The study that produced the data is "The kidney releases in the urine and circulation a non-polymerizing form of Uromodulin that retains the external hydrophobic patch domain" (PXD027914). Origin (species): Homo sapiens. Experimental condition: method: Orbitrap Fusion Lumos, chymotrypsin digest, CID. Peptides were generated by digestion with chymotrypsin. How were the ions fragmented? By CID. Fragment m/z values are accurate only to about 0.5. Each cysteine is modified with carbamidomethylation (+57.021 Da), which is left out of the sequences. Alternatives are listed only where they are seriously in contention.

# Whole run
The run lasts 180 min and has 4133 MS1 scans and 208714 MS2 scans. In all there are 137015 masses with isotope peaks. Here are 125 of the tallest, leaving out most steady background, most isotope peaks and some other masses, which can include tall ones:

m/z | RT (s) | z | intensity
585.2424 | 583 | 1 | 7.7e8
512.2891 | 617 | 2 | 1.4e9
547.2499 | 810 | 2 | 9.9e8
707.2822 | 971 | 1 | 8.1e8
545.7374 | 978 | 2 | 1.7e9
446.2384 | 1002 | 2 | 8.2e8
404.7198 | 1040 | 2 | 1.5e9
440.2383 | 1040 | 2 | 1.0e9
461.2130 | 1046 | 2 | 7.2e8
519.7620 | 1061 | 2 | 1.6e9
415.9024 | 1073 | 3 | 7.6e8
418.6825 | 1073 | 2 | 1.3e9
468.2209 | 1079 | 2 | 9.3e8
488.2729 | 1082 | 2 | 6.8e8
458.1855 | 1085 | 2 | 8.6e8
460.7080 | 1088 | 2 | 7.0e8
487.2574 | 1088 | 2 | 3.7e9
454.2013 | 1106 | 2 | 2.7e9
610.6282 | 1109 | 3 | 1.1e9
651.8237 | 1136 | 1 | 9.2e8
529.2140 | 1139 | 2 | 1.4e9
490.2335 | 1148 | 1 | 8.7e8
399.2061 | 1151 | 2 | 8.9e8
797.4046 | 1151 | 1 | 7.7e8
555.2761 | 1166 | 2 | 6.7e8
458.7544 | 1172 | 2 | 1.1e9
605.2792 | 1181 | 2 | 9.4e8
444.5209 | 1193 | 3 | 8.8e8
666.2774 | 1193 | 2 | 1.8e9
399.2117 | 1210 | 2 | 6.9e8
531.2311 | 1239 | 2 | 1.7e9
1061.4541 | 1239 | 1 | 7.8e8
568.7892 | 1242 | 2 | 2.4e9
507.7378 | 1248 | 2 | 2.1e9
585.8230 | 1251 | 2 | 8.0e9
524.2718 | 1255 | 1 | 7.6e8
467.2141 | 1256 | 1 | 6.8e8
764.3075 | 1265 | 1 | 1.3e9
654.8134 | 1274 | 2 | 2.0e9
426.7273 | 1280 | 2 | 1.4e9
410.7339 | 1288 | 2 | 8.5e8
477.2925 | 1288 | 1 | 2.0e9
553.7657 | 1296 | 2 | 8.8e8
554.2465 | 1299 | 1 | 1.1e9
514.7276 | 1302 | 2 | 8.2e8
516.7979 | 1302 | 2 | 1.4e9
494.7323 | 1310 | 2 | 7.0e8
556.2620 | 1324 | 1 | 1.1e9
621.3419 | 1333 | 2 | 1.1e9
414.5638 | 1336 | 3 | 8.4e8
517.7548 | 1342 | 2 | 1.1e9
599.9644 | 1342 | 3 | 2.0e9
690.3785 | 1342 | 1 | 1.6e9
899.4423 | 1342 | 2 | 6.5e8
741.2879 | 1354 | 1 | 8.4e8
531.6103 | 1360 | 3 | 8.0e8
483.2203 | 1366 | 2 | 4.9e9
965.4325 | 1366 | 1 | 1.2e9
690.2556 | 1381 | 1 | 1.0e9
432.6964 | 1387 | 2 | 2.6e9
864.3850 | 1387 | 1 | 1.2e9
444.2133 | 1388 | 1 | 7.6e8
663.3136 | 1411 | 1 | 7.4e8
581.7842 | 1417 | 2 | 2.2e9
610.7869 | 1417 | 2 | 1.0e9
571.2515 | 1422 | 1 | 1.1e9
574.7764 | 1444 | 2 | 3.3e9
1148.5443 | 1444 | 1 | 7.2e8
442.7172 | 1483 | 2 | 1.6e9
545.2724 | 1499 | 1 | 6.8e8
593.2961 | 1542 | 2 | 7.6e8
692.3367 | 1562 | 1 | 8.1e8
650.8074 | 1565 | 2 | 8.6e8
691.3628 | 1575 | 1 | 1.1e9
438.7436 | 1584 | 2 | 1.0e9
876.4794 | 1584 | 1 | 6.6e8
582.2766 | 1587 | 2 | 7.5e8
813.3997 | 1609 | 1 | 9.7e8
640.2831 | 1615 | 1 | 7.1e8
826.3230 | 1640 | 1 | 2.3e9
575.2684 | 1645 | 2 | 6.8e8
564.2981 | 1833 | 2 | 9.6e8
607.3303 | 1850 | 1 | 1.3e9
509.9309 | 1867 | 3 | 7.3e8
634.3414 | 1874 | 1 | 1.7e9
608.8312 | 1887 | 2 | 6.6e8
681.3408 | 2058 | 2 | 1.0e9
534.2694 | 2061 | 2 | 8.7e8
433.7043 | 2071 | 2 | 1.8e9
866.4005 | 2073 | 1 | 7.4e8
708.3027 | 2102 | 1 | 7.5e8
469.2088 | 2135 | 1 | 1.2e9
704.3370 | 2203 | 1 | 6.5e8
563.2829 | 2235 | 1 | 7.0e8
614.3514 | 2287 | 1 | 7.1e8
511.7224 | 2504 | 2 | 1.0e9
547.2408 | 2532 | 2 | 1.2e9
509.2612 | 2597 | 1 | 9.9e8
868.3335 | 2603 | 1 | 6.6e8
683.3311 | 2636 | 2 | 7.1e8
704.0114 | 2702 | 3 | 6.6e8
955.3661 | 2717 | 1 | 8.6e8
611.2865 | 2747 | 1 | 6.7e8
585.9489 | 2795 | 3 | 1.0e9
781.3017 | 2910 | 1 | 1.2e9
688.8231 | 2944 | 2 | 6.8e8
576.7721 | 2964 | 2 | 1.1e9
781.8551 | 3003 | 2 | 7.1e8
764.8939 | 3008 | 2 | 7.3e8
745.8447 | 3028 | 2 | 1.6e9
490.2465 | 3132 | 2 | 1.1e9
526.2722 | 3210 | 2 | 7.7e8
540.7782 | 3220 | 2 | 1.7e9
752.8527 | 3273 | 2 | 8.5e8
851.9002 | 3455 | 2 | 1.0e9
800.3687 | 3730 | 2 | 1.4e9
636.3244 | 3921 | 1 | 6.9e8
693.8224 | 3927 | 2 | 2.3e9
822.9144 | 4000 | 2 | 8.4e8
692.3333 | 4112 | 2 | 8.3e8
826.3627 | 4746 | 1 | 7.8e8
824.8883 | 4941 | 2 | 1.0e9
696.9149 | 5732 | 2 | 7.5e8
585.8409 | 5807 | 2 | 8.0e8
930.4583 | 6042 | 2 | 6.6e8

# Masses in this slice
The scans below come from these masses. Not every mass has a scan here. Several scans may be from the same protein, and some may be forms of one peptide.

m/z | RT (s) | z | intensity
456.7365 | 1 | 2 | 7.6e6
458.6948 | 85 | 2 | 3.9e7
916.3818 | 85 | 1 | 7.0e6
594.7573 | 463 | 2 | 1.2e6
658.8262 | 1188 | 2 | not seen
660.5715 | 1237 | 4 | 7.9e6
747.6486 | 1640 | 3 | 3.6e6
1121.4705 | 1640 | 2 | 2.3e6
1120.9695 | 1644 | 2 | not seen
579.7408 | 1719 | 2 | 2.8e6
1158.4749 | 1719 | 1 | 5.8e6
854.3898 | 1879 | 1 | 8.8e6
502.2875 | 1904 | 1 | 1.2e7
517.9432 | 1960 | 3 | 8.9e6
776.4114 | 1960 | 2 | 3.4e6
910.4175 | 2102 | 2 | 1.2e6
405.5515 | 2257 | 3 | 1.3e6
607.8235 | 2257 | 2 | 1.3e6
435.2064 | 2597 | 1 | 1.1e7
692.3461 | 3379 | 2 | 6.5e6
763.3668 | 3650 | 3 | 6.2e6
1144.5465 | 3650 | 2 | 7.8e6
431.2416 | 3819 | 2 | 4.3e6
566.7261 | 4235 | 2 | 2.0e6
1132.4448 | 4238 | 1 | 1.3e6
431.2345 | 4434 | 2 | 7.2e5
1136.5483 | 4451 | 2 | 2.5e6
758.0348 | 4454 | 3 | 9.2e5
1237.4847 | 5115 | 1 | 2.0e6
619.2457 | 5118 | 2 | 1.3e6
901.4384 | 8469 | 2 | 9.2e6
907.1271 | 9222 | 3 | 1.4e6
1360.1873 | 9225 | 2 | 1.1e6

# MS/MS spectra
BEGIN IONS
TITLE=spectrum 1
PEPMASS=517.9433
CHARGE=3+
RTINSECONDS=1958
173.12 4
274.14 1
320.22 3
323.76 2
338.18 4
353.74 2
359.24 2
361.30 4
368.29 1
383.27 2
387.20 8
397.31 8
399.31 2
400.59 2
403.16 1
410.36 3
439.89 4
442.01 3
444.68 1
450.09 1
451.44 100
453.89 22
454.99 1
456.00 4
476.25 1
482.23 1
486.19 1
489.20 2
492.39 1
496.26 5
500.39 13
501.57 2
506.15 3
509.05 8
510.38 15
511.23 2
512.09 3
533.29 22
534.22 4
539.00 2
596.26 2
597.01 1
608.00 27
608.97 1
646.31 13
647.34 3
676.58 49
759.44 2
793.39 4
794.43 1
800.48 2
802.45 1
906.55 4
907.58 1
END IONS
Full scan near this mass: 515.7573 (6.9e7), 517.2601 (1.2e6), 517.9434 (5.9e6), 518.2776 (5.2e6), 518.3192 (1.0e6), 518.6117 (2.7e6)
Fragment annotation: 361.30 = y_2, 533.29 = y_4, 646.31 = y_5, 323.76 = y_5^2+, 608.00 = y_12^2+, 676.58 = y_13^2+, 451.44 = y_13^3+, 338.18 = b_3, 793.39 = b_9, 397.31 = b_9^2+, 906.55 = b_10, 453.89 = b_10^2+, 510.38 = b_11^2+, 596.26 = b_13^2+, 320.22 = b_3-H2O, 173.12 = a_2, 794.43 = b_9 M+1, 907.58 = b_10 M+1
Likeliest peptide: SIHGRGGGALLGDRW
Estimated confidence: 99%
Protein: Complement C1r subcomponent-like protein (C1RL, Q9NZP8)

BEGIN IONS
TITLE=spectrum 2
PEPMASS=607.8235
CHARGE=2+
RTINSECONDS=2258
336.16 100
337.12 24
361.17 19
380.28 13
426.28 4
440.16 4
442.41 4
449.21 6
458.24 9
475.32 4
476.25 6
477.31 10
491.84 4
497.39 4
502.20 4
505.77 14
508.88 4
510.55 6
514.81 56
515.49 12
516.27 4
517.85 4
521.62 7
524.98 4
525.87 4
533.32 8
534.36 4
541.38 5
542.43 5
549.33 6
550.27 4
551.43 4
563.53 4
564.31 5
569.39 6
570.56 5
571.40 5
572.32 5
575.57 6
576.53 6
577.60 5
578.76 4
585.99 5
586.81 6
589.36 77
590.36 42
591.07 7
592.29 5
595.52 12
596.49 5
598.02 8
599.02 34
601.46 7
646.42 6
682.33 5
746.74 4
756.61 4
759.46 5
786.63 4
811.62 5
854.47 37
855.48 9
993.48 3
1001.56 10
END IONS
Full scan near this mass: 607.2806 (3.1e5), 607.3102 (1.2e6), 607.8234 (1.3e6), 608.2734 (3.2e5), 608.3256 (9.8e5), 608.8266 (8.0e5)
Relative to scan 1, this peptide measures about 337.18 Da lighter. Recurring here: scan 1's y_2, y_4 and y_5. Moved by the same mass: that scan's b_10 to 569.39 (b_7 here).
Fragment annotation: 361.17 = y_2, 476.25 = y_3, 533.32 = y_4, 646.42 = y_5, 759.46 = y_6, 380.28 = y_6^2+, 1001.56 = y_10, 569.39 = b_7, 854.47 = b_10, 505.77 = b_11^2+, 458.24 = y_3-H2O, 993.48 = b_11-NH3, 541.38 = a_7, 599.02 = parent-H2O^2+, 855.48 = b_10 M+1
Likeliest peptide: GRGGGALLGDRW
Estimated confidence: 99%
Protein: Complement C1r subcomponent-like protein (C1RL, Q9NZP8) (or a close relative)

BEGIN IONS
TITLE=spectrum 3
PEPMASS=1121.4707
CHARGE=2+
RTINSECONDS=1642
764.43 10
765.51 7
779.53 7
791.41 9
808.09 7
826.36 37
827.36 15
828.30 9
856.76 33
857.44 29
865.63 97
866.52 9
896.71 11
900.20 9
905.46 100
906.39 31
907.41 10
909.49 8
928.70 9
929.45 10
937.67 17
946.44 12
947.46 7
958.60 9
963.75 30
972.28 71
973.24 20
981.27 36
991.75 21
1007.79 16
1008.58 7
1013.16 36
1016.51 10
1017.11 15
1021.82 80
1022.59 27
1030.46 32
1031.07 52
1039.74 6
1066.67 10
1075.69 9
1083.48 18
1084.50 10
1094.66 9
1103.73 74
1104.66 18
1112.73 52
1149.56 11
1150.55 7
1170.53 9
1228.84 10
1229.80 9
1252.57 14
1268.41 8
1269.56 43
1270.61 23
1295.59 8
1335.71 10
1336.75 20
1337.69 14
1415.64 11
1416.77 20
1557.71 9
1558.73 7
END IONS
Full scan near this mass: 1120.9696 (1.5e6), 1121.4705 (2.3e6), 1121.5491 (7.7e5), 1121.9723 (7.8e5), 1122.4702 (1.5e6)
Fragment annotation: 972.28 = y_9, 1295.59 = y_12, 905.46 = y_16^2+, 946.44 = b_8, 1083.48 = b_9, 1170.53 = b_10, 1269.56 = b_11, 1557.71 = b_13, 779.53 = b_13^2+, 808.09 = b_14^2+, 865.63 = b_15^2+, 1030.46 = b_19^2+, 929.45 = b_8-NH3, 1252.57 = b_11-NH3, 947.46 = b_8 M+1, 973.24 = y_9 M+1, 1084.50 = b_9 M+1, 1270.61 = b_11 M+1, 1558.73 = b_13 M+1
Likeliest peptide: CVGDETQRHSVCQGDSGSVY picked at isotope +1
Estimated confidence: 99%
Protein: Complement C1r subcomponent-like protein (C1RL, Q9NZP8)

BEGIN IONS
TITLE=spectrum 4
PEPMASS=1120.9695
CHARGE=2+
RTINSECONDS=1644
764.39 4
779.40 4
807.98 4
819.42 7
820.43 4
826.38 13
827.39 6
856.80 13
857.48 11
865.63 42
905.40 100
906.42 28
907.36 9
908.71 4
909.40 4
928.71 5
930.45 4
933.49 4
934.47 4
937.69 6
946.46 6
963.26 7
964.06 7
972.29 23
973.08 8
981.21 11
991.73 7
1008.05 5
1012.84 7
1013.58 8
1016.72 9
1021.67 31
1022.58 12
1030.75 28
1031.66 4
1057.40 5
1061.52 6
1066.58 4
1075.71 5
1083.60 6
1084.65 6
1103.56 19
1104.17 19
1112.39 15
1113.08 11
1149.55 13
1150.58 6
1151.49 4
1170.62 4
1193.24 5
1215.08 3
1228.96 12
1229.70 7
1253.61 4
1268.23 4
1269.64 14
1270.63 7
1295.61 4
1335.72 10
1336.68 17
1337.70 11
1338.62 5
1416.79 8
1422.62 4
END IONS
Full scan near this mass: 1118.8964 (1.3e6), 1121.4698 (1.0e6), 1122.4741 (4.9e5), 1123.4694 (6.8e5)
Fragment annotation: 972.29 = y_9, 1295.61 = y_12, 905.40 = y_16^2+, 946.46 = b_8, 1083.60 = b_9, 1170.62 = b_10, 1269.64 = b_11, 865.63 = b_15^2+, 1066.58 = b_9-NH3, 1021.67 = b_19-H2O^2+, 1270.63 = b_11 M+1
Likeliest peptide: CVGDETQRHSVCQGDSGSVY
Estimated confidence: 99%
Protein: Complement C1r subcomponent-like protein (C1RL, Q9NZP8)

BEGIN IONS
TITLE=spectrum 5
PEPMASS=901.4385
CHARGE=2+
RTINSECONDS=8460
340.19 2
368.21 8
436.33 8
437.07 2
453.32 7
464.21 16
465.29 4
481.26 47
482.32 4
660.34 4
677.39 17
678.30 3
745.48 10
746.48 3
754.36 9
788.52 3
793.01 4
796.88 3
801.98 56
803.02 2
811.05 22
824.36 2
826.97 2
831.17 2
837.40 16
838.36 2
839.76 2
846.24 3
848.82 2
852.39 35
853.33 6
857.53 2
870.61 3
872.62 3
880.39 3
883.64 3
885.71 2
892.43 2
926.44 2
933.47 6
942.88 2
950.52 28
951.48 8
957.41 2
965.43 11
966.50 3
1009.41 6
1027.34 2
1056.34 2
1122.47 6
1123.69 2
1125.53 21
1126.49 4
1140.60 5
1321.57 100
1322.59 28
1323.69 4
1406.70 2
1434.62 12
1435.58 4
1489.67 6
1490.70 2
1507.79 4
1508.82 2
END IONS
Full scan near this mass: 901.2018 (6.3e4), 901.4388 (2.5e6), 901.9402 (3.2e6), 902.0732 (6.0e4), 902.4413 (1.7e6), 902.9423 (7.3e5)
Fragment annotation: 852.39 = y_7, 965.43 = y_8, 1125.53 = y_9, 1321.57 = y_11, 1434.62 = y_12, 368.21 = b_4, 481.26 = b_5, 677.39 = b_7, 837.40 = b_8, 950.52 = b_9, 1406.70 = b_13, 1507.79 = b_14, 464.21 = b_5-NH3, 660.34 = b_7-NH3, 933.47 = b_9-NH3, 1489.67 = b_14-H2O, 340.19 = a_4, 453.32 = a_5, 892.43 = parent-H2O^2+, 465.29 = b_5-NH3 M+1, 482.32 = b_5 M+1, 678.30 = b_7 M+1, 838.36 = b_8 M+1, 853.33 = y_7 M+1, 951.48 = b_9 M+1, 966.50 = y_8 M+1, 1126.49 = y_9 M+1, 1322.59 = y_11 M+1, 1435.58 = y_12 M+1, 1508.82 = b_14 M+1
Likeliest peptide: GPNVLPVCLPDN(+0.98)ETLY
Estimated confidence: 85%
Other candidates: other (15%)
Protein: Complement C1r subcomponent-like protein (C1RL, Q9NZP8)

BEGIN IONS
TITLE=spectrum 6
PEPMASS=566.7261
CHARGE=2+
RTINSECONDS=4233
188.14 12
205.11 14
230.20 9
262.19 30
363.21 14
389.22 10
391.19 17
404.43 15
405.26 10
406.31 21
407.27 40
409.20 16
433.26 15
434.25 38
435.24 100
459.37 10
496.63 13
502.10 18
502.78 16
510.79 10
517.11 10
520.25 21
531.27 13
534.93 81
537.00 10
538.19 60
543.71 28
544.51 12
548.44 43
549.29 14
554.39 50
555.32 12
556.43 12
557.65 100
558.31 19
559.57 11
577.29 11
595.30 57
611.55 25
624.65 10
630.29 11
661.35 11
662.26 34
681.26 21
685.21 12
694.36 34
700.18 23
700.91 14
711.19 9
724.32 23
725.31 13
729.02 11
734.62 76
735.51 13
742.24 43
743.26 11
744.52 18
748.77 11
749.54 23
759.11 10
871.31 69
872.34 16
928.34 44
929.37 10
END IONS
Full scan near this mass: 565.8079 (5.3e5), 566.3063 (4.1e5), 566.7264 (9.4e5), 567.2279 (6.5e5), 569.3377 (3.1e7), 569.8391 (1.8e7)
Fragment annotation: 205.11 = y_1, 262.19 = y_2, 409.20 = y_3, 538.19 = y_4, 685.21 = y_5, 742.24 = y_6, 391.19 = b_4, 595.30 = b_6, 724.32 = b_7, 871.31 = b_8, 928.34 = b_9, 577.29 = b_6-H2O, 363.21 = a_4, 557.65 = parent-H2O^2+, 725.31 = b_7 M+1, 743.26 = y_6 M+1, 872.34 = b_8 M+1, 929.37 = b_9 M+1
Likeliest peptide: VSGFGM(+15.99)EM(+15.99)GW
Estimated confidence: 99%
Protein: Complement C1r subcomponent-like protein (C1RL, Q9NZP8)

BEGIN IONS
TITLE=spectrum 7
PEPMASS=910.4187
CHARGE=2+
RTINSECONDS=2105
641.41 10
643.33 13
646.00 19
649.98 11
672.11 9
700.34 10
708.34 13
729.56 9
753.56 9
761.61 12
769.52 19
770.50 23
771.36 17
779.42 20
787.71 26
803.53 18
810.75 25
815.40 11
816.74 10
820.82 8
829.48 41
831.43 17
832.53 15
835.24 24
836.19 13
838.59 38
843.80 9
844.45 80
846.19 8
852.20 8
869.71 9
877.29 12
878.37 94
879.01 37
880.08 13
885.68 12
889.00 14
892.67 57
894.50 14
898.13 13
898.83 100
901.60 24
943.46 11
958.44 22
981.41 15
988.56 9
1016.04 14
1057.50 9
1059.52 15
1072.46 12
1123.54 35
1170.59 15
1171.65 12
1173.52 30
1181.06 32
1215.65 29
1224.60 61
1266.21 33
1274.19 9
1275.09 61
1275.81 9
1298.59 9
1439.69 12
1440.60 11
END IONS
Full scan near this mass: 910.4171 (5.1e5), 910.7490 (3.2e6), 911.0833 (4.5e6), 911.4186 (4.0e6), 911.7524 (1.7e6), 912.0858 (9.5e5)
Fragment annotation: 643.33 = b_5, 700.34 = b_6, 829.48 = b_7, 958.44 = b_8, 1057.50 = b_9, 1170.59 = b_10, 1298.59 = b_11, 901.60 = parent-H2O^2+, 1171.65 = b_10 M+1
Likeliest peptide: KDRQDGEEVLQCM(+15.99)PV
Estimated confidence: 90%
Protein: Complement C1r subcomponent-like protein (C1RL, Q9NZP8)

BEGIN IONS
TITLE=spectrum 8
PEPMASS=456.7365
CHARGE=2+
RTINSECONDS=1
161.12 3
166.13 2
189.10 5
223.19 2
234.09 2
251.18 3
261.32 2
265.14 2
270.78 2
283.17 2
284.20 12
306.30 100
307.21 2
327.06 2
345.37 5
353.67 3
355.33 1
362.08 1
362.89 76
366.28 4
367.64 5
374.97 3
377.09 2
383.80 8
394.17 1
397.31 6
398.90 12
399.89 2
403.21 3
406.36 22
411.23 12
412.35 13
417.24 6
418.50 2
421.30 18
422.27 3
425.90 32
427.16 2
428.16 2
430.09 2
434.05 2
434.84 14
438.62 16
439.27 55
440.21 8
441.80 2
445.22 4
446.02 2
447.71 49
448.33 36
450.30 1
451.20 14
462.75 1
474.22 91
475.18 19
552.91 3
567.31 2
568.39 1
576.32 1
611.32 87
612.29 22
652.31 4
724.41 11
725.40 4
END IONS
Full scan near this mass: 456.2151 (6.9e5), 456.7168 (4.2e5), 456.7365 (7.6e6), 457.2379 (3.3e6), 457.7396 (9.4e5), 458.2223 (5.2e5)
Fragment annotation: 417.24 = y_5, 474.22 = y_6, 611.32 = y_7, 306.30 = y_7^2+, 724.41 = y_8, 362.89 = y_8^2+, 406.36 = y_9^2+, 189.10 = b_2, 439.27 = b_4, 652.31 = b_6, 412.35 = b_9^2+, 284.20 = b_3-H2O, 421.30 = b_4-H2O, 161.12 = a_2, 411.23 = a_4, 447.71 = parent-H2O^2+, 422.27 = b_4-H2O M+1, 440.21 = b_4 M+1, 475.18 = y_6 M+1, 612.29 = y_7 M+1, 725.40 = y_8 M+1
Likeliest peptide: TSIHGRGGGA
Estimated confidence: 99%
Protein: Complement C1r subcomponent-like protein (C1RL, Q9NZP8)

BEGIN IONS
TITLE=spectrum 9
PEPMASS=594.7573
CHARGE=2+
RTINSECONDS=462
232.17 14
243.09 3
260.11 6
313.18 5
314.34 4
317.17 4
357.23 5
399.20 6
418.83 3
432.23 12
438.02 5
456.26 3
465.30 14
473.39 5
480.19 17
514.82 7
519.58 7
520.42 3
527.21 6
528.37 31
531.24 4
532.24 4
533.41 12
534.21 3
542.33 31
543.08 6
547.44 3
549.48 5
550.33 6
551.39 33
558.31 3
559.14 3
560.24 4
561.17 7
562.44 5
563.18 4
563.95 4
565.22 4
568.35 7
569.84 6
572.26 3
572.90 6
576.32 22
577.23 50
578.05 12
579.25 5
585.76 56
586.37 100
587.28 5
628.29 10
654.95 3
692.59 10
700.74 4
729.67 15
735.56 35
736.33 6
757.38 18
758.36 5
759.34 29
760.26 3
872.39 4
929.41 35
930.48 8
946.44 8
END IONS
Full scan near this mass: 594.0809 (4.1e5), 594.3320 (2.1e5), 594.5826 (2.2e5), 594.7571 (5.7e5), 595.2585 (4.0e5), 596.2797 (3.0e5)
Fragment annotation: 243.09 = y_2, 399.20 = y_3, 527.21 = y_4, 628.29 = y_5, 757.38 = y_6, 872.39 = y_7, 929.41 = y_8, 465.30 = y_8^2+, 260.11 = b_2, 317.17 = b_3, 432.23 = b_4, 561.17 = b_5, 946.44 = b_8, 542.33 = b_9^2+, 232.17 = a_2, 585.76 = parent-H2O^2+, 758.36 = y_6 M+1, 930.48 = y_8 M+1
Likeliest peptide: CVGDETQRHS
Estimated confidence: 99%
Protein: Complement C1r subcomponent-like protein (C1RL, Q9NZP8)

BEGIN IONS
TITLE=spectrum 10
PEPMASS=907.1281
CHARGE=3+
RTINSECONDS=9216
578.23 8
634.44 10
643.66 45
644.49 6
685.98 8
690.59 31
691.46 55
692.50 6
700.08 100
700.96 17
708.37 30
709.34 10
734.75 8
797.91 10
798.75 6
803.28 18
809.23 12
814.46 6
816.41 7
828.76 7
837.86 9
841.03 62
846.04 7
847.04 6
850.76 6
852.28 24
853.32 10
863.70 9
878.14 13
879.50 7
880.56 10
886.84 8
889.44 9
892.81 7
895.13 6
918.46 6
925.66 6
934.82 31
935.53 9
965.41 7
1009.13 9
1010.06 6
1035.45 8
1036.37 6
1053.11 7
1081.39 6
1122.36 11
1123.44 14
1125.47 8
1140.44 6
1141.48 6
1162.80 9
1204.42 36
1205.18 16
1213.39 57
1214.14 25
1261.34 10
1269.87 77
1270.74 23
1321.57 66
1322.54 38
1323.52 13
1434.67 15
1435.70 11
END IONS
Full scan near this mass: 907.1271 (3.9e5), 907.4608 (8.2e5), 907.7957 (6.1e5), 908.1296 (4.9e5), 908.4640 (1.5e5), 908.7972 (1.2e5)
Against scan 5, the neutral mass is about 917.50 Da heavier. Shared peaks include that scan's y_7, y_8, y_9, y_11 and y_12.
Fragment annotation: 852.28 = y_7, 965.41 = y_8, 1125.47 = y_9, 1321.57 = y_11, 1434.67 = y_12, 708.37 = b_6, 918.46 = b_8, 643.66 = b_12^2+, 700.08 = b_13^2+, 797.91 = b_15^2+, 878.14 = b_16^2+, 934.82 = b_17^2+, 1162.80 = b_21^2+, 1213.39 = b_22^2+, 1269.87 = b_23^2+, 578.23 = b_5-NH3, 634.44 = b_12-H2O^2+, 925.66 = b_17-H2O^2+, 709.34 = b_6 M+1, 853.32 = y_7 M+1, 1322.54 = y_11 M+1, 1435.70 = y_12 M+1
Likeliest peptide: ELQHSIPLGPNVLPVCLPDN(+0.98)ETLY
Estimated confidence: 85%
Other candidates: other (15%)
Protein: Complement C1r subcomponent-like protein (C1RL, Q9NZP8)

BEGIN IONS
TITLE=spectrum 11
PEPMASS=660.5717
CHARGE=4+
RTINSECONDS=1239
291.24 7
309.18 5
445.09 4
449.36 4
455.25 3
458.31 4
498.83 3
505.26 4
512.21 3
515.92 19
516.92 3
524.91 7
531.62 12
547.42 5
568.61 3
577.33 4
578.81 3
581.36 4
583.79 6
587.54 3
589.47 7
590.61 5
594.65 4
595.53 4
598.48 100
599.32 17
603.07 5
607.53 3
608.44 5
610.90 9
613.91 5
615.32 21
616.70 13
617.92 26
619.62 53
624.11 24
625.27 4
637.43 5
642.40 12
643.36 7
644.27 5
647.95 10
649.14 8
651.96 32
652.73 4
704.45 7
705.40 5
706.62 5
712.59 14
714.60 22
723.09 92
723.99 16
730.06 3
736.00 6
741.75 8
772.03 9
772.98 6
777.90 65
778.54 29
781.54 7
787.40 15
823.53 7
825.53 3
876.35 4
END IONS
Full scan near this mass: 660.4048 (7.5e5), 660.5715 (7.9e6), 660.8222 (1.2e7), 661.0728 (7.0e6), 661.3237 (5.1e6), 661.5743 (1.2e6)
Fragment annotation: 876.35 = y_7, 598.48 = y_9^2+, 515.92 = y_12^3+, 777.90 = y_19^3+, 309.18 = b_3, 505.26 = b_5, 642.40 = b_6, 616.70 = b_11^2+, 723.09 = b_13^2+, 741.75 = b_19^3+, 787.40 = b_20^3+, 615.32 = y_5-H2O
Likeliest peptide: GNHPVHRVVVHPDYRQN(+0.98)ESHNF
Estimated confidence: 45%
Other candidates: GNHPVHRVVVHPDYRQNESHN(+0.98)F (40%); GNHPVHRVVVHPDYRQ(+0.98)NESHNF (10%)
Protein: Complement C1r subcomponent-like protein (C1RL, Q9NZP8)

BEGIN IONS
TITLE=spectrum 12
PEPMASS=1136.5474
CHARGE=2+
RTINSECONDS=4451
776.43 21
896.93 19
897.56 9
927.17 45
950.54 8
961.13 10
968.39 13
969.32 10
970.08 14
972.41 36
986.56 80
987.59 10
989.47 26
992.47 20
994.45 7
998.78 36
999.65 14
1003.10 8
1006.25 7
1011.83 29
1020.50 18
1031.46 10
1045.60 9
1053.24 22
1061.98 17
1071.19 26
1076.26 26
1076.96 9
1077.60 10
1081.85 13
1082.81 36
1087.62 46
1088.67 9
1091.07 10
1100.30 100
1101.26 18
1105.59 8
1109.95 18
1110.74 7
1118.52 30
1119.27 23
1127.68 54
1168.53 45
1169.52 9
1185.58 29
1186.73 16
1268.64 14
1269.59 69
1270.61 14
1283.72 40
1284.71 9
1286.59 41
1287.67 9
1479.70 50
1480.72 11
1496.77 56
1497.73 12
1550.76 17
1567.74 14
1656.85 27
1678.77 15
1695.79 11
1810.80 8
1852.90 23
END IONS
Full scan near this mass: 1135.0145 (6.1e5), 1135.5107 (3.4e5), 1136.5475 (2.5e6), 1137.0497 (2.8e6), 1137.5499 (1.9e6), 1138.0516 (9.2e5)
Fragment annotation: 986.56 = y_9, 1087.62 = y_10, 1283.72 = y_12, 1656.85 = y_15, 1852.90 = y_17, 927.17 = y_17^2+, 992.47 = y_18^2+, 989.47 = b_8, 1185.58 = b_10, 1286.59 = b_11, 1567.74 = b_14, 1695.79 = b_15, 1810.80 = b_16, 1020.50 = b_18^2+, 1071.19 = b_19^2+, 972.41 = b_8-NH3, 1168.53 = b_10-NH3, 1268.64 = b_11-H2O, 1269.59 = b_11-NH3, 1479.70 = b_13-NH3, 1550.76 = b_14-NH3, 1678.77 = b_15-NH3, 776.43 = y_7 or b_6, 1496.77 = y_14 or b_13, 1127.68 = parent-H2O^2+, 987.59 = y_9 M+1, 1088.67 = y_10 M+1, 1169.52 = b_10-NH3 M+1, 1270.61 = b_11-NH3 M+1, 1284.71 = y_12 M+1, 1287.67 = b_11 M+1, 1480.72 = b_13-NH3 M+1
Likeliest peptide: QCMPVCGRPVTPIAQN(+0.98)QTTL
Estimated confidence: 90%
Other candidates: QCMPVCGRPVTPIAQNQ(+0.98)TTL (5%)
Protein: Complement C1r subcomponent-like protein (C1RL, Q9NZP8)

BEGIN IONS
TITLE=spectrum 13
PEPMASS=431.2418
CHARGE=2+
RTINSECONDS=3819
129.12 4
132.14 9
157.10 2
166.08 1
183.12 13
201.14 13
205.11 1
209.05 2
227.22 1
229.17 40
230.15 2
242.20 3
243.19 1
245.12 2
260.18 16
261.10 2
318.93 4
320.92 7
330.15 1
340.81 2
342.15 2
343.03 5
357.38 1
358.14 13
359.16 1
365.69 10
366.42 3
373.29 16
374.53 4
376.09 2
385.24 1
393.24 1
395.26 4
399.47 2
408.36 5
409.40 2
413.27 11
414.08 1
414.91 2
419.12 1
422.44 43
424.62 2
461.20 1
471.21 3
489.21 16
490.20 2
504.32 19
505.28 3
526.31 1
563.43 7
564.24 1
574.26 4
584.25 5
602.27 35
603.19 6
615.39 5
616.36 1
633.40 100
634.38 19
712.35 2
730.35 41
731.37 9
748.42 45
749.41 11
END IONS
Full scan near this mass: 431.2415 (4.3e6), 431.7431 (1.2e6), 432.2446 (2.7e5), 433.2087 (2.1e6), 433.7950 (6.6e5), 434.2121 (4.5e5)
Fragment annotation: 132.14 = y_1, 260.18 = y_2, 373.29 = y_3, 504.32 = y_4, 633.40 = y_5, 748.42 = y_6, 229.17 = b_2, 358.14 = b_3, 489.21 = b_4, 602.27 = b_5, 730.35 = b_6, 242.20 = y_2-H2O, 615.39 = y_5-H2O, 471.21 = b_4-H2O, 584.25 = b_5-H2O, 712.35 = b_6-H2O, 201.14 = a_2, 574.26 = a_5, 365.69 = b_6^2+ or y_6-H2O^2+, 422.44 = parent-H2O^2+, 359.16 = b_3 M+1, 490.20 = b_4 M+1, 505.28 = y_4 M+1, 603.19 = b_5 M+1, 634.38 = y_5 M+1, 749.41 = y_6 M+1
Likeliest peptide: IDEMLKL
Estimated confidence: 99%
Protein: Complement C1r subcomponent-like protein (C1RL, Q9NZP8)

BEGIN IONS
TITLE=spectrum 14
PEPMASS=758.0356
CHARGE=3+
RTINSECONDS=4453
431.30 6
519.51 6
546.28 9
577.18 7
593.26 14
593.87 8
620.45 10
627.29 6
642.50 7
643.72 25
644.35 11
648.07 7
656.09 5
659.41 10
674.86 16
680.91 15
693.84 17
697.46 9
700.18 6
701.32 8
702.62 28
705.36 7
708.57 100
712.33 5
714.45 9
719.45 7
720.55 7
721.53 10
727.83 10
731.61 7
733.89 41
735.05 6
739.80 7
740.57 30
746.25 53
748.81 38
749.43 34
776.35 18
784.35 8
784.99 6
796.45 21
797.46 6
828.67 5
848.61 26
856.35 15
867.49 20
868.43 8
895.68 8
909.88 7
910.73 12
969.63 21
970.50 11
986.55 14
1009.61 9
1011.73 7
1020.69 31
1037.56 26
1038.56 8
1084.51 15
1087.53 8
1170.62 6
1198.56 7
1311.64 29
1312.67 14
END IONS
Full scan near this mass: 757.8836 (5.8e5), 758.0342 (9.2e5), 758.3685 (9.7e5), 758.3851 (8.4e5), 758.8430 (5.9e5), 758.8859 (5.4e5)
The same neutral mass as scan 12, at another charge and at about the same time. The peaks in common include that scan's b_18^2+, y_9 and y_10.
Fragment annotation: 577.18 = y_5, 705.36 = y_6, 986.55 = y_9, 1087.53 = y_10, 720.55 = y_13^2+, 593.26 = b_10^2+, 643.72 = b_11^2+, 784.35 = b_14^2+, 848.61 = b_15^2+, 1020.69 = b_18^2+, 748.81 = b_13^2+ or y_14^2+, 776.35 = y_7 or b_6
Likeliest peptide: QCMPVCGRPVTPIAQN(+0.98)QTTL
Estimated confidence: 75%
Other candidates: QCMPVCGRPVTPIAQNQ(+0.98)TTL (15%)
Protein: Complement C1r subcomponent-like protein (C1RL, Q9NZP8)

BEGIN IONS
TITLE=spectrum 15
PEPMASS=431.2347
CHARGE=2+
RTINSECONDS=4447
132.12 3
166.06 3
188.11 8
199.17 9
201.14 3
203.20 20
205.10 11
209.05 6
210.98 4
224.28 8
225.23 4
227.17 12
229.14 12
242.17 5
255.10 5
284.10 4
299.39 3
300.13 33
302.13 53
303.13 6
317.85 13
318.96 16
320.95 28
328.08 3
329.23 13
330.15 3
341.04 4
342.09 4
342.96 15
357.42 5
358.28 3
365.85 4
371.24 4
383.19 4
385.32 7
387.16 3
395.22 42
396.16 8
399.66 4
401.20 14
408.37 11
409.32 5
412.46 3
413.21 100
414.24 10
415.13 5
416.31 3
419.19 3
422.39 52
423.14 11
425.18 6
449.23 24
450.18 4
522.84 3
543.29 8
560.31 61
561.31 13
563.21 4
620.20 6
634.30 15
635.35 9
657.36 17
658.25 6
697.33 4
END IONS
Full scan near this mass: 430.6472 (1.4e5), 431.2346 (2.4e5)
Fragment annotation: 205.10 = y_1, 302.13 = y_2, 449.23 = y_3, 563.21 = y_4, 620.20 = y_5, 242.17 = b_2, 413.21 = b_4, 560.31 = b_5, 657.36 = b_6, 329.23 = b_6^2+, 284.10 = y_2-H2O, 395.22 = b_4-H2O, 543.29 = b_5-NH3, 422.39 = parent-H2O^2+, 396.16 = b_4-H2O M+1, 414.24 = b_4 M+1, 450.18 = y_3 M+1, 561.31 = b_5 M+1, 658.25 = b_6 M+1
Likeliest peptide: KLGNFPW
Estimated confidence: 95%
Protein: Complement C1r subcomponent-like protein (C1RL, Q9NZP8)

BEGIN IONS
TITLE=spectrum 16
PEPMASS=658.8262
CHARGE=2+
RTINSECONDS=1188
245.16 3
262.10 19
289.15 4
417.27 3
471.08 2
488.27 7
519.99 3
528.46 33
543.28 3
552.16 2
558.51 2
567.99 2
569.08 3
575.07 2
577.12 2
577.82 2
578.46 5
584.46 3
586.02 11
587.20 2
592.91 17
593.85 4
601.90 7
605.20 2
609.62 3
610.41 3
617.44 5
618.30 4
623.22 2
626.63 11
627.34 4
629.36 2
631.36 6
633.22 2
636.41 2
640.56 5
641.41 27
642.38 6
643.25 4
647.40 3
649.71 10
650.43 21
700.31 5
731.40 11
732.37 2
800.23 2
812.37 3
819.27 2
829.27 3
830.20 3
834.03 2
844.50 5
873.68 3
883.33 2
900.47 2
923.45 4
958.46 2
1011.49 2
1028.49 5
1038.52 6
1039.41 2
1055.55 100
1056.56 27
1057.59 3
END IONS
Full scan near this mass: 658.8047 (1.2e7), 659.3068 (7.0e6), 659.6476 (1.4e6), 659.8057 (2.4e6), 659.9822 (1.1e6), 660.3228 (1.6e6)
Fragment annotation: 488.27 = y_4, 617.44 = y_5, 528.46 = b_4, 700.31 = b_6, 958.46 = b_8, 900.47 = y_8-NH3, 1055.55 = y_9-H2O, 812.37 = b_7-NH3, 586.02 = b_10^2+ or y_10-H2O^2+, 649.71 = parent-H2O^2+, 1056.56 = y_9-H2O M+1
Likeliest peptide: KDRQDGEEVLQ
Estimated confidence: 99%
Protein: Complement C1r subcomponent-like protein (C1RL, Q9NZP8)

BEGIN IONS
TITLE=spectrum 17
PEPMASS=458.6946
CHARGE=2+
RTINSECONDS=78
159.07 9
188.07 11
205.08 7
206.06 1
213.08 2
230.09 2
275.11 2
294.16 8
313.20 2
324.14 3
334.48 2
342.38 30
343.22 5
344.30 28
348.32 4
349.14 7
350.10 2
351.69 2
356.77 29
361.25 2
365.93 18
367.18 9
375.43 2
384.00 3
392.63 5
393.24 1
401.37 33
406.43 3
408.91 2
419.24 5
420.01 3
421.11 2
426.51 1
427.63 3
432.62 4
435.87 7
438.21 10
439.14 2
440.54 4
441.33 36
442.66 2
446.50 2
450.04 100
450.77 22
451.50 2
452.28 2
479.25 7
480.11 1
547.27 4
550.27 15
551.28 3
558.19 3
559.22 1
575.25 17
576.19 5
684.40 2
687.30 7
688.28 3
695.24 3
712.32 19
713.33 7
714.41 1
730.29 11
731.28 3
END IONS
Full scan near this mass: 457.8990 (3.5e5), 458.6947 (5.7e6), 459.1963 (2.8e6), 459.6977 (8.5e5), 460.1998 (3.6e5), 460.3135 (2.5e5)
Fragment annotation: 205.08 = y_1, 342.38 = y_2, 479.25 = y_3, 550.27 = y_4, 687.30 = y_5, 344.30 = y_5^2+, 401.37 = y_6^2+, 367.18 = b_3, 438.21 = b_4, 575.25 = b_5, 712.32 = b_6, 356.77 = b_6^2+, 188.07 = y_1-NH3, 324.14 = y_2-H2O, 213.08 = b_2-NH3, 349.14 = b_3-H2O, 558.19 = b_5-NH3, 695.24 = b_6-NH3, 547.27 = a_5, 450.04 = parent-H2O^2+, 159.07 = immonium W, 439.14 = b_4 M+1, 480.11 = y_3 M+1, 551.28 = y_4 M+1, 576.19 = b_5 M+1, 688.28 = y_5 M+1, 713.33 = b_6 M+1
Likeliest peptide: DNHAHHW
Estimated confidence: 99%
Protein: Complement C1r subcomponent-like protein (C1RL, Q9NZP8)

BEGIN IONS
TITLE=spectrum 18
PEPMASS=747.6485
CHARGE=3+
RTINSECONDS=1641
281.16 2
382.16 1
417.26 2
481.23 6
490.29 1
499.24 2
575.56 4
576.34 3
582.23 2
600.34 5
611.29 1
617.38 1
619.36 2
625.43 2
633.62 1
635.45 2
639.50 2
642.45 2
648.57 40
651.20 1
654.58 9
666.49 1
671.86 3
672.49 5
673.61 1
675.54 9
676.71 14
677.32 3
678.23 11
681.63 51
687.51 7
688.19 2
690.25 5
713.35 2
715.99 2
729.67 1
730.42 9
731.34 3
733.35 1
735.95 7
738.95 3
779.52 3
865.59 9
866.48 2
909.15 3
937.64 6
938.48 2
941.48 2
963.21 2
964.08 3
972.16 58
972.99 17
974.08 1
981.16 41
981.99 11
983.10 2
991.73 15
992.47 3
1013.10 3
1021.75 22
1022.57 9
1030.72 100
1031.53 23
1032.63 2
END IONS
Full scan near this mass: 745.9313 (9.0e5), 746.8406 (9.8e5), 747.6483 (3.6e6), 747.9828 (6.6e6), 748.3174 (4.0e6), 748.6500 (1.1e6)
Fragment annotation: 648.57 = y_12^2+, 963.21 = y_17^2+, 991.73 = y_18^2+, 635.45 = b_11^2+, 779.52 = b_13^2+, 865.59 = b_15^2+, 909.15 = b_16^2+, 937.64 = b_17^2+, 981.16 = b_18^2+, 654.58 = b_18^3+, 1030.72 = b_19^2+, 972.16 = y_9 or b_18-H2O^2+
Likeliest peptide: CVGDETQRHSVCQGDSGSVY
Estimated confidence: 99%
Protein: Complement C1r subcomponent-like protein (C1RL, Q9NZP8)

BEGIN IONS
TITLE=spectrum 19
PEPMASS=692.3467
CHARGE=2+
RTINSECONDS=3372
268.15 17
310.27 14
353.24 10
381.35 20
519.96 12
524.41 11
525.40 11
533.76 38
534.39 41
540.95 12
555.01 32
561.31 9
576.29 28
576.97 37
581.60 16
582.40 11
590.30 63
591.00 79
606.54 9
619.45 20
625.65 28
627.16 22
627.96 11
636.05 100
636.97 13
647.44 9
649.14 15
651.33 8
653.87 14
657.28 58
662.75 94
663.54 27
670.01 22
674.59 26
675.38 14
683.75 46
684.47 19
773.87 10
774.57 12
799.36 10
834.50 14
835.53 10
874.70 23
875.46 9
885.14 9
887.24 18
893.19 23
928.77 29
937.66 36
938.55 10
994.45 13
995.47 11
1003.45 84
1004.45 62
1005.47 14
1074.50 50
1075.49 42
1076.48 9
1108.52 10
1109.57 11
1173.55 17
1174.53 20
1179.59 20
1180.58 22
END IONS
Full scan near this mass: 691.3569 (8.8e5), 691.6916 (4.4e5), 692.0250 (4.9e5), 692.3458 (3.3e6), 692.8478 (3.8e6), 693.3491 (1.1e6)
Fragment annotation: 1003.45 = y_8, 1074.50 = y_9, 1173.55 = y_10, 636.05 = y_11^2+, 310.27 = b_3, 381.35 = b_4, 834.50 = b_8, 994.45 = b_9, 1108.52 = b_10, 555.01 = b_10^2+, 1179.59 = b_11, 590.30 = b_11^2+, 353.24 = a_4, 683.75 = parent-H2O^2+, 835.53 = b_8 M+1, 1004.45 = y_8 M+1, 1075.49 = y_9 M+1
Likeliest peptide: LPVAPREACNAW
Estimated confidence: 99%
Protein: Complement C1r subcomponent-like protein (C1RL, Q9NZP8)

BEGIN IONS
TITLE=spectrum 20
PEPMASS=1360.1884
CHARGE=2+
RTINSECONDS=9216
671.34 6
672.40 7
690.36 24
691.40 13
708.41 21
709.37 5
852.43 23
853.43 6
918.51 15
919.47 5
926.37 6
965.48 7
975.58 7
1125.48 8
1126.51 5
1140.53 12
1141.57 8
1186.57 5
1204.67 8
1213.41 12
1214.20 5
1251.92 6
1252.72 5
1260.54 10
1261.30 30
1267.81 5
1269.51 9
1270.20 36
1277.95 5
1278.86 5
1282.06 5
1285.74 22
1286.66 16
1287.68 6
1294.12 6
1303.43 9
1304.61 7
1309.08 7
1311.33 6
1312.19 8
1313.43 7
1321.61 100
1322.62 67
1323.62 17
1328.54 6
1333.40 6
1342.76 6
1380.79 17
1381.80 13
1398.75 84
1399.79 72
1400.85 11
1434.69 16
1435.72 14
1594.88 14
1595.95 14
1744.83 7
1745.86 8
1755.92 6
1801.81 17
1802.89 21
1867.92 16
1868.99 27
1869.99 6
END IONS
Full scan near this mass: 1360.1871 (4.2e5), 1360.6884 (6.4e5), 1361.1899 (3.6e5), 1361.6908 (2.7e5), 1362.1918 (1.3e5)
Same neutral mass as scan 10, in a different charge state and at about the same time. Shared peaks include that scan's b_6, b_8, b_22^2+, y_7, y_8, y_9, y_11 and y_12.
Fragment annotation: 852.43 = y_7, 965.48 = y_8, 1125.48 = y_9, 1321.61 = y_11, 1434.69 = y_12, 1744.83 = y_15, 1801.81 = y_16, 708.41 = b_6, 918.51 = b_8, 975.58 = b_9, 1186.57 = b_11, 1285.74 = b_12, 1398.75 = b_13, 1594.88 = b_15, 1867.92 = b_17, 1213.41 = b_22^2+, 690.36 = b_6-H2O, 1267.81 = b_12-H2O, 1380.79 = b_13-H2O, 709.37 = b_6 M+1, 853.43 = y_7 M+1, 919.47 = b_8 M+1, 1126.51 = y_9 M+1, 1286.66 = b_12 M+1, 1322.62 = y_11 M+1, 1399.79 = b_13 M+1, 1435.72 = y_12 M+1, 1595.95 = b_15 M+1, 1745.86 = y_15 M+1, 1802.89 = y_16 M+1
Likeliest peptide: ELQHSIPLGPNVLPVCLPDN(+0.98)ETLY
Estimated confidence: 85%
Other candidates: other (15%)
Protein: Complement C1r subcomponent-like protein (C1RL, Q9NZP8)

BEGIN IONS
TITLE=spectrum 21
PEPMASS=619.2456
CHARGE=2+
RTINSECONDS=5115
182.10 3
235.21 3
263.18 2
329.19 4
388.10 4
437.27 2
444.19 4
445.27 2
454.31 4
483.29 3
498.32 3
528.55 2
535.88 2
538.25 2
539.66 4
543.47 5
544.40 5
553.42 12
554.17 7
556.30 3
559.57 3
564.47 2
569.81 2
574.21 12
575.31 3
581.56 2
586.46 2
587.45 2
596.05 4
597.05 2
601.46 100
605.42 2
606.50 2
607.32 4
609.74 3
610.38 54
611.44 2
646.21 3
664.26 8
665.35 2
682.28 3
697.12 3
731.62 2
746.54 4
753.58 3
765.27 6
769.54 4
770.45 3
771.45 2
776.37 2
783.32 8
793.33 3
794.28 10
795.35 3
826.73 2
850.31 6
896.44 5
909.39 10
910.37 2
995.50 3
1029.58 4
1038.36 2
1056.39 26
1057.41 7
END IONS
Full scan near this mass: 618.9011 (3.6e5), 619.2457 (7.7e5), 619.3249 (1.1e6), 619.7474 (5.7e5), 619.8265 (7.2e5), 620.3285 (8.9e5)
Fragment annotation: 182.10 = y_1, 329.19 = y_2, 444.19 = y_3, 607.32 = y_4, 664.26 = y_5, 793.33 = y_6, 850.31 = y_7, 388.10 = b_4, 574.21 = b_6, 794.28 = b_8, 909.39 = b_9, 1056.39 = b_10, 646.21 = y_5-H2O, 556.30 = b_6-H2O, 776.37 = b_8-H2O, 1038.36 = b_10-H2O, 610.38 = parent-H2O^2+, 575.31 = b_6 M+1, 665.35 = y_5 M+1, 795.35 = b_8 M+1, 910.37 = b_9 M+1, 1057.41 = b_10 M+1
Likeliest peptide: GIGCGEGYDFY
Estimated confidence: 99%
Protein: Complement C1r subcomponent-like protein (C1RL, Q9NZP8)

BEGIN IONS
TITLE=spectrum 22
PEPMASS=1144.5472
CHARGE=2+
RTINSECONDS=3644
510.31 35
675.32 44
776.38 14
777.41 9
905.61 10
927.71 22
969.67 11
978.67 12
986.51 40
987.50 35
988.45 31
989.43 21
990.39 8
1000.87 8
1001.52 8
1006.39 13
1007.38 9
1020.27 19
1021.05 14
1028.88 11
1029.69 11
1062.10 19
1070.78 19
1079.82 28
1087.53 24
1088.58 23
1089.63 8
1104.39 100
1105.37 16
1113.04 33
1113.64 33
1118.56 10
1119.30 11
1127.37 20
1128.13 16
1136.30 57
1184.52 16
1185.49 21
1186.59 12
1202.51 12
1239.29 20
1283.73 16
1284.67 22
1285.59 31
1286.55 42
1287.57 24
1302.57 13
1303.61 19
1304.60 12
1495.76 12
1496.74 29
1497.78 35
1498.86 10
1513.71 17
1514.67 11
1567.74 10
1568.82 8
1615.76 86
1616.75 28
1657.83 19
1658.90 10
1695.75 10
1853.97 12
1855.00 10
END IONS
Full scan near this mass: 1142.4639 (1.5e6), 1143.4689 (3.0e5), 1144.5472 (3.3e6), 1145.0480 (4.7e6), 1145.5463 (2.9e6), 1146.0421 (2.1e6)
Fragment annotation: 776.38 = y_7, 986.51 = y_9, 1087.53 = y_10, 1283.73 = y_12, 1496.74 = y_14, 1000.87 = y_18^2+, 1302.57 = b_11, 1184.52 = b_10-NH3, 1284.67 = b_11-H2O, 1285.59 = b_11-NH3, 1495.76 = b_13-NH3, 777.41 = y_7 M+1
Likeliest peptide: QCM(+15.99)PVCGRPVTPIAQN(+0.98)QTTL
Estimated confidence: 45%
Other candidates: QCM(+15.99)PVCGRPVTPIAQ(+0.98)NQTTL (30%); QCM(+15.99)PVCGRPVTPIAQNQ(+0.98)TTL (5%); other (20%)
Protein: Complement C1r subcomponent-like protein (C1RL, Q9NZP8)

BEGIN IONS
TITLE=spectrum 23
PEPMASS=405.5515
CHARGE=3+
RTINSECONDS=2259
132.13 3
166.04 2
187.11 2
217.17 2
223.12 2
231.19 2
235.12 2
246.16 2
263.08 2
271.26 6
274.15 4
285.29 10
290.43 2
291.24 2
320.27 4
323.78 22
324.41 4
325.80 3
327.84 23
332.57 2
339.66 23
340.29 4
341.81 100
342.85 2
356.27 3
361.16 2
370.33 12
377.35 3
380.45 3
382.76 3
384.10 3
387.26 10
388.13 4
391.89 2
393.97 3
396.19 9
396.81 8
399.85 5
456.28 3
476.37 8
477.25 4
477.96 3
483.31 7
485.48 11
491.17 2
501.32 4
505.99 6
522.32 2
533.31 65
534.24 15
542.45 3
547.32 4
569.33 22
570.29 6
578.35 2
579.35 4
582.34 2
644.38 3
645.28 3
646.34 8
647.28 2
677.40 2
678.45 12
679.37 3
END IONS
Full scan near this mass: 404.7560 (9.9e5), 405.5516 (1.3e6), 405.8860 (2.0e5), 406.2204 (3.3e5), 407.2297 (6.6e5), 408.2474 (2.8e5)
The same neutral mass as scan 2, at another charge and at about the same time. Shared peaks include that scan's b_7, y_4 and y_5.
Fragment annotation: 533.31 = y_4, 646.34 = y_5, 323.78 = y_5^2+, 501.32 = y_10^2+, 579.35 = y_11^2+, 271.26 = b_3, 456.28 = b_6, 569.33 = b_7, 285.29 = b_7^2+, 341.81 = b_8^2+, 370.33 = b_9^2+, 534.24 = y_4 M+1, 647.28 = y_5 M+1
Likeliest peptide: GRGGGALLGDRW
Estimated confidence: 99%
Protein: Complement C1r subcomponent-like protein (C1RL, Q9NZP8) (or a close relative)

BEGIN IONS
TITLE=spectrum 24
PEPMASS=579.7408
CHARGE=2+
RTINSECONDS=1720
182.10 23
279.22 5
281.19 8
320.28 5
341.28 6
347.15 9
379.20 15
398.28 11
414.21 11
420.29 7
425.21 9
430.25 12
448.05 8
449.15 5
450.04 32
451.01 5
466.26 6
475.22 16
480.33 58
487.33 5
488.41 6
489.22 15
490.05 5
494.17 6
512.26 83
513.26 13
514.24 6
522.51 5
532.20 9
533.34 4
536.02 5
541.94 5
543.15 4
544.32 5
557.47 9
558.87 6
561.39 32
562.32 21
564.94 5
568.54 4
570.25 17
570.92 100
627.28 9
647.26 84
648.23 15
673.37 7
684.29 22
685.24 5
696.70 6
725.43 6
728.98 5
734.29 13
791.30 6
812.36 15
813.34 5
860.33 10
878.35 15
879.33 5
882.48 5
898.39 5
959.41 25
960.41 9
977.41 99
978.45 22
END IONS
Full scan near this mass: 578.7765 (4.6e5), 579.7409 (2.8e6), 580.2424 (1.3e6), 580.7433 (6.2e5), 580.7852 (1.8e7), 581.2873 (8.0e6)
Fragment annotation: 182.10 = y_1, 281.19 = y_2, 425.21 = y_4, 512.26 = y_5, 627.28 = y_6, 684.29 = y_7, 812.36 = y_8, 347.15 = b_3, 475.22 = b_4, 532.20 = b_5, 647.26 = b_6, 734.29 = b_7, 791.30 = b_8, 878.35 = b_9, 977.41 = b_10, 494.17 = y_5-H2O, 860.33 = b_9-H2O, 959.41 = b_10-H2O, 570.92 = parent-H2O^2+, 513.26 = y_5 M+1, 648.23 = b_6 M+1, 685.24 = y_7 M+1, 813.34 = y_8 M+1, 879.33 = b_9 M+1, 978.45 = b_10 M+1
Likeliest peptide: SVCQGDSGSVY
Estimated confidence: 99%
Protein: Complement C1r subcomponent-like protein (C1RL, Q9NZP8)

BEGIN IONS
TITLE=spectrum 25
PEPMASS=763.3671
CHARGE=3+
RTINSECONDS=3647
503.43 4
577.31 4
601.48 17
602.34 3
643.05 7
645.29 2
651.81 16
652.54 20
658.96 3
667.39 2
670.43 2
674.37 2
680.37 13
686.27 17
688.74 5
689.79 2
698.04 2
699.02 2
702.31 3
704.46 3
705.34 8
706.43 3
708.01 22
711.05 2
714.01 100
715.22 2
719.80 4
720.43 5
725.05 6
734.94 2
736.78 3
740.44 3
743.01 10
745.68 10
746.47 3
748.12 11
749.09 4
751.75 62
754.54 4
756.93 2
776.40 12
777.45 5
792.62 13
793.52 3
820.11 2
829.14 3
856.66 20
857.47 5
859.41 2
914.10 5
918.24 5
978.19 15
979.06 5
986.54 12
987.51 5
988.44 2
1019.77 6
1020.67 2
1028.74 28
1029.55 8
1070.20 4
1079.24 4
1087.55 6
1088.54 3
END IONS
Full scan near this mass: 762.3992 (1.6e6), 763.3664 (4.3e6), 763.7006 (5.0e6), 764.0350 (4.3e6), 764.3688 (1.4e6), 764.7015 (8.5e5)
Relative to scan 12, this peptide measures about 16.00 Da heavier. Shared peaks include scan 12's y_9 and y_10. Moved by the same mass, divided by the ion's charge: scan 12's b_18^2+ to 1028.74.
Fragment annotation: 577.31 = y_5, 705.34 = y_6, 776.40 = y_7, 986.54 = y_9, 1087.55 = y_10, 720.43 = y_13^2+, 829.14 = y_15^2+, 601.48 = b_10^2+, 651.81 = b_11^2+, 756.93 = b_13^2+, 792.62 = b_14^2+, 856.66 = b_15^2+, 978.19 = b_17^2+, 1028.74 = b_18^2+, 748.12 = b_13-H2O^2+, 706.43 = y_6 M+1, 777.45 = y_7 M+1, 1088.54 = y_10 M+1
Likeliest peptide: QCM(+15.99)PVCGRPVTPIAQN(+0.98)QTTL
Estimated confidence: 85%
Other candidates: QCM(+15.99)PVCGRPVTPIAQNQ(+0.98)TTL (5%)
Protein: Complement C1r subcomponent-like protein (C1RL, Q9NZP8)

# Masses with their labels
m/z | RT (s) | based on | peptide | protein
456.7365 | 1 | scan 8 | TSIHGRGGGA | C1RL
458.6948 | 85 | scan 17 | DNHAHHW | C1RL
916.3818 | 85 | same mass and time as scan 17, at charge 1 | DNHAHHW | C1RL
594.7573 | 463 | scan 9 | CVGDETQRHS | C1RL
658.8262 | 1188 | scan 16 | KDRQDGEEVLQ | C1RL
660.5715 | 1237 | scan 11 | GNHPVHRVVVHPDYRQN(+0.98)ESHNF (site uncertain) | C1RL
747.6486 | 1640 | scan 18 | CVGDETQRHSVCQGDSGSVY | C1RL
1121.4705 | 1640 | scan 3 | CVGDETQRHSVCQGDSGSVY picked at isotope +1 | C1RL
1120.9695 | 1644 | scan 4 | CVGDETQRHSVCQGDSGSVY | C1RL
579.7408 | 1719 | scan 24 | SVCQGDSGSVY | C1RL
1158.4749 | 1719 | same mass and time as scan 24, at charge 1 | SVCQGDSGSVY | C1RL
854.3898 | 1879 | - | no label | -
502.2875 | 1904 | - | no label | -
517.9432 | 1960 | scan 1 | SIHGRGGGALLGDRW | C1RL
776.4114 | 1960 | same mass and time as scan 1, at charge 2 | SIHGRGGGALLGDRW | C1RL
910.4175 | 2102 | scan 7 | KDRQDGEEVLQCM(+15.99)PV | C1RL
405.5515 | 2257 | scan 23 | GRGGGALLGDRW | C1RL (or a close relative)
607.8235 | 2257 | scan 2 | GRGGGALLGDRW | C1RL (or a close relative)
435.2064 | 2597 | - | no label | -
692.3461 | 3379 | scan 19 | LPVAPREACNAW | C1RL
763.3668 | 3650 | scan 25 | QCM(+15.99)PVCGRPVTPIAQN(+0.98)QTTL (site uncertain) | C1RL
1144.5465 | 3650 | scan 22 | QCM(+15.99)PVCGRPVTPIAQN(+0.98)QTTL (site uncertain) | C1RL
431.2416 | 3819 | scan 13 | IDEMLKL | C1RL
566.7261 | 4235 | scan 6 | VSGFGM(+15.99)EM(+15.99)GW | C1RL
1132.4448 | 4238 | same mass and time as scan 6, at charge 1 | VSGFGM(+15.99)EM(+15.99)GW | C1RL
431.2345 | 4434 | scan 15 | KLGNFPW | C1RL
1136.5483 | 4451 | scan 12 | QCMPVCGRPVTPIAQN(+0.98)QTTL (site uncertain) | C1RL
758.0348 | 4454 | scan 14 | QCMPVCGRPVTPIAQN(+0.98)QTTL (site uncertain) | C1RL
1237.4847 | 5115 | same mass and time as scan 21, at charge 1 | GIGCGEGYDFY | C1RL
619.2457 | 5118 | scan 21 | GIGCGEGYDFY | C1RL
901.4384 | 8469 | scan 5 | GPNVLPVCLPDN(+0.98)ETLY | C1RL
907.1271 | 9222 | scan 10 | ELQHSIPLGPNVLPVCLPDN(+0.98)ETLY | C1RL
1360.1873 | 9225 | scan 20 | ELQHSIPLGPNVLPVCLPDN(+0.98)ETLY | C1RL

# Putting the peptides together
- Scans 1, 2, 3, 4, 5, 6, 7, 8, 9, 10, 11, 12, 13, 14, 15, 16, 17, 18, 19, 20, 21, 22, 23, 24 and 25: 18 peptides of Complement C1r subcomponent-like protein (C1RL, Q9NZP8). These scans cover residues 217-246, 252-258, 262-277, 308-336, 344-367, 375-384, 394-405, 421-440, 444-450 and 459-469 of its 487 residues. 1 of the peptides could also come from a close relative.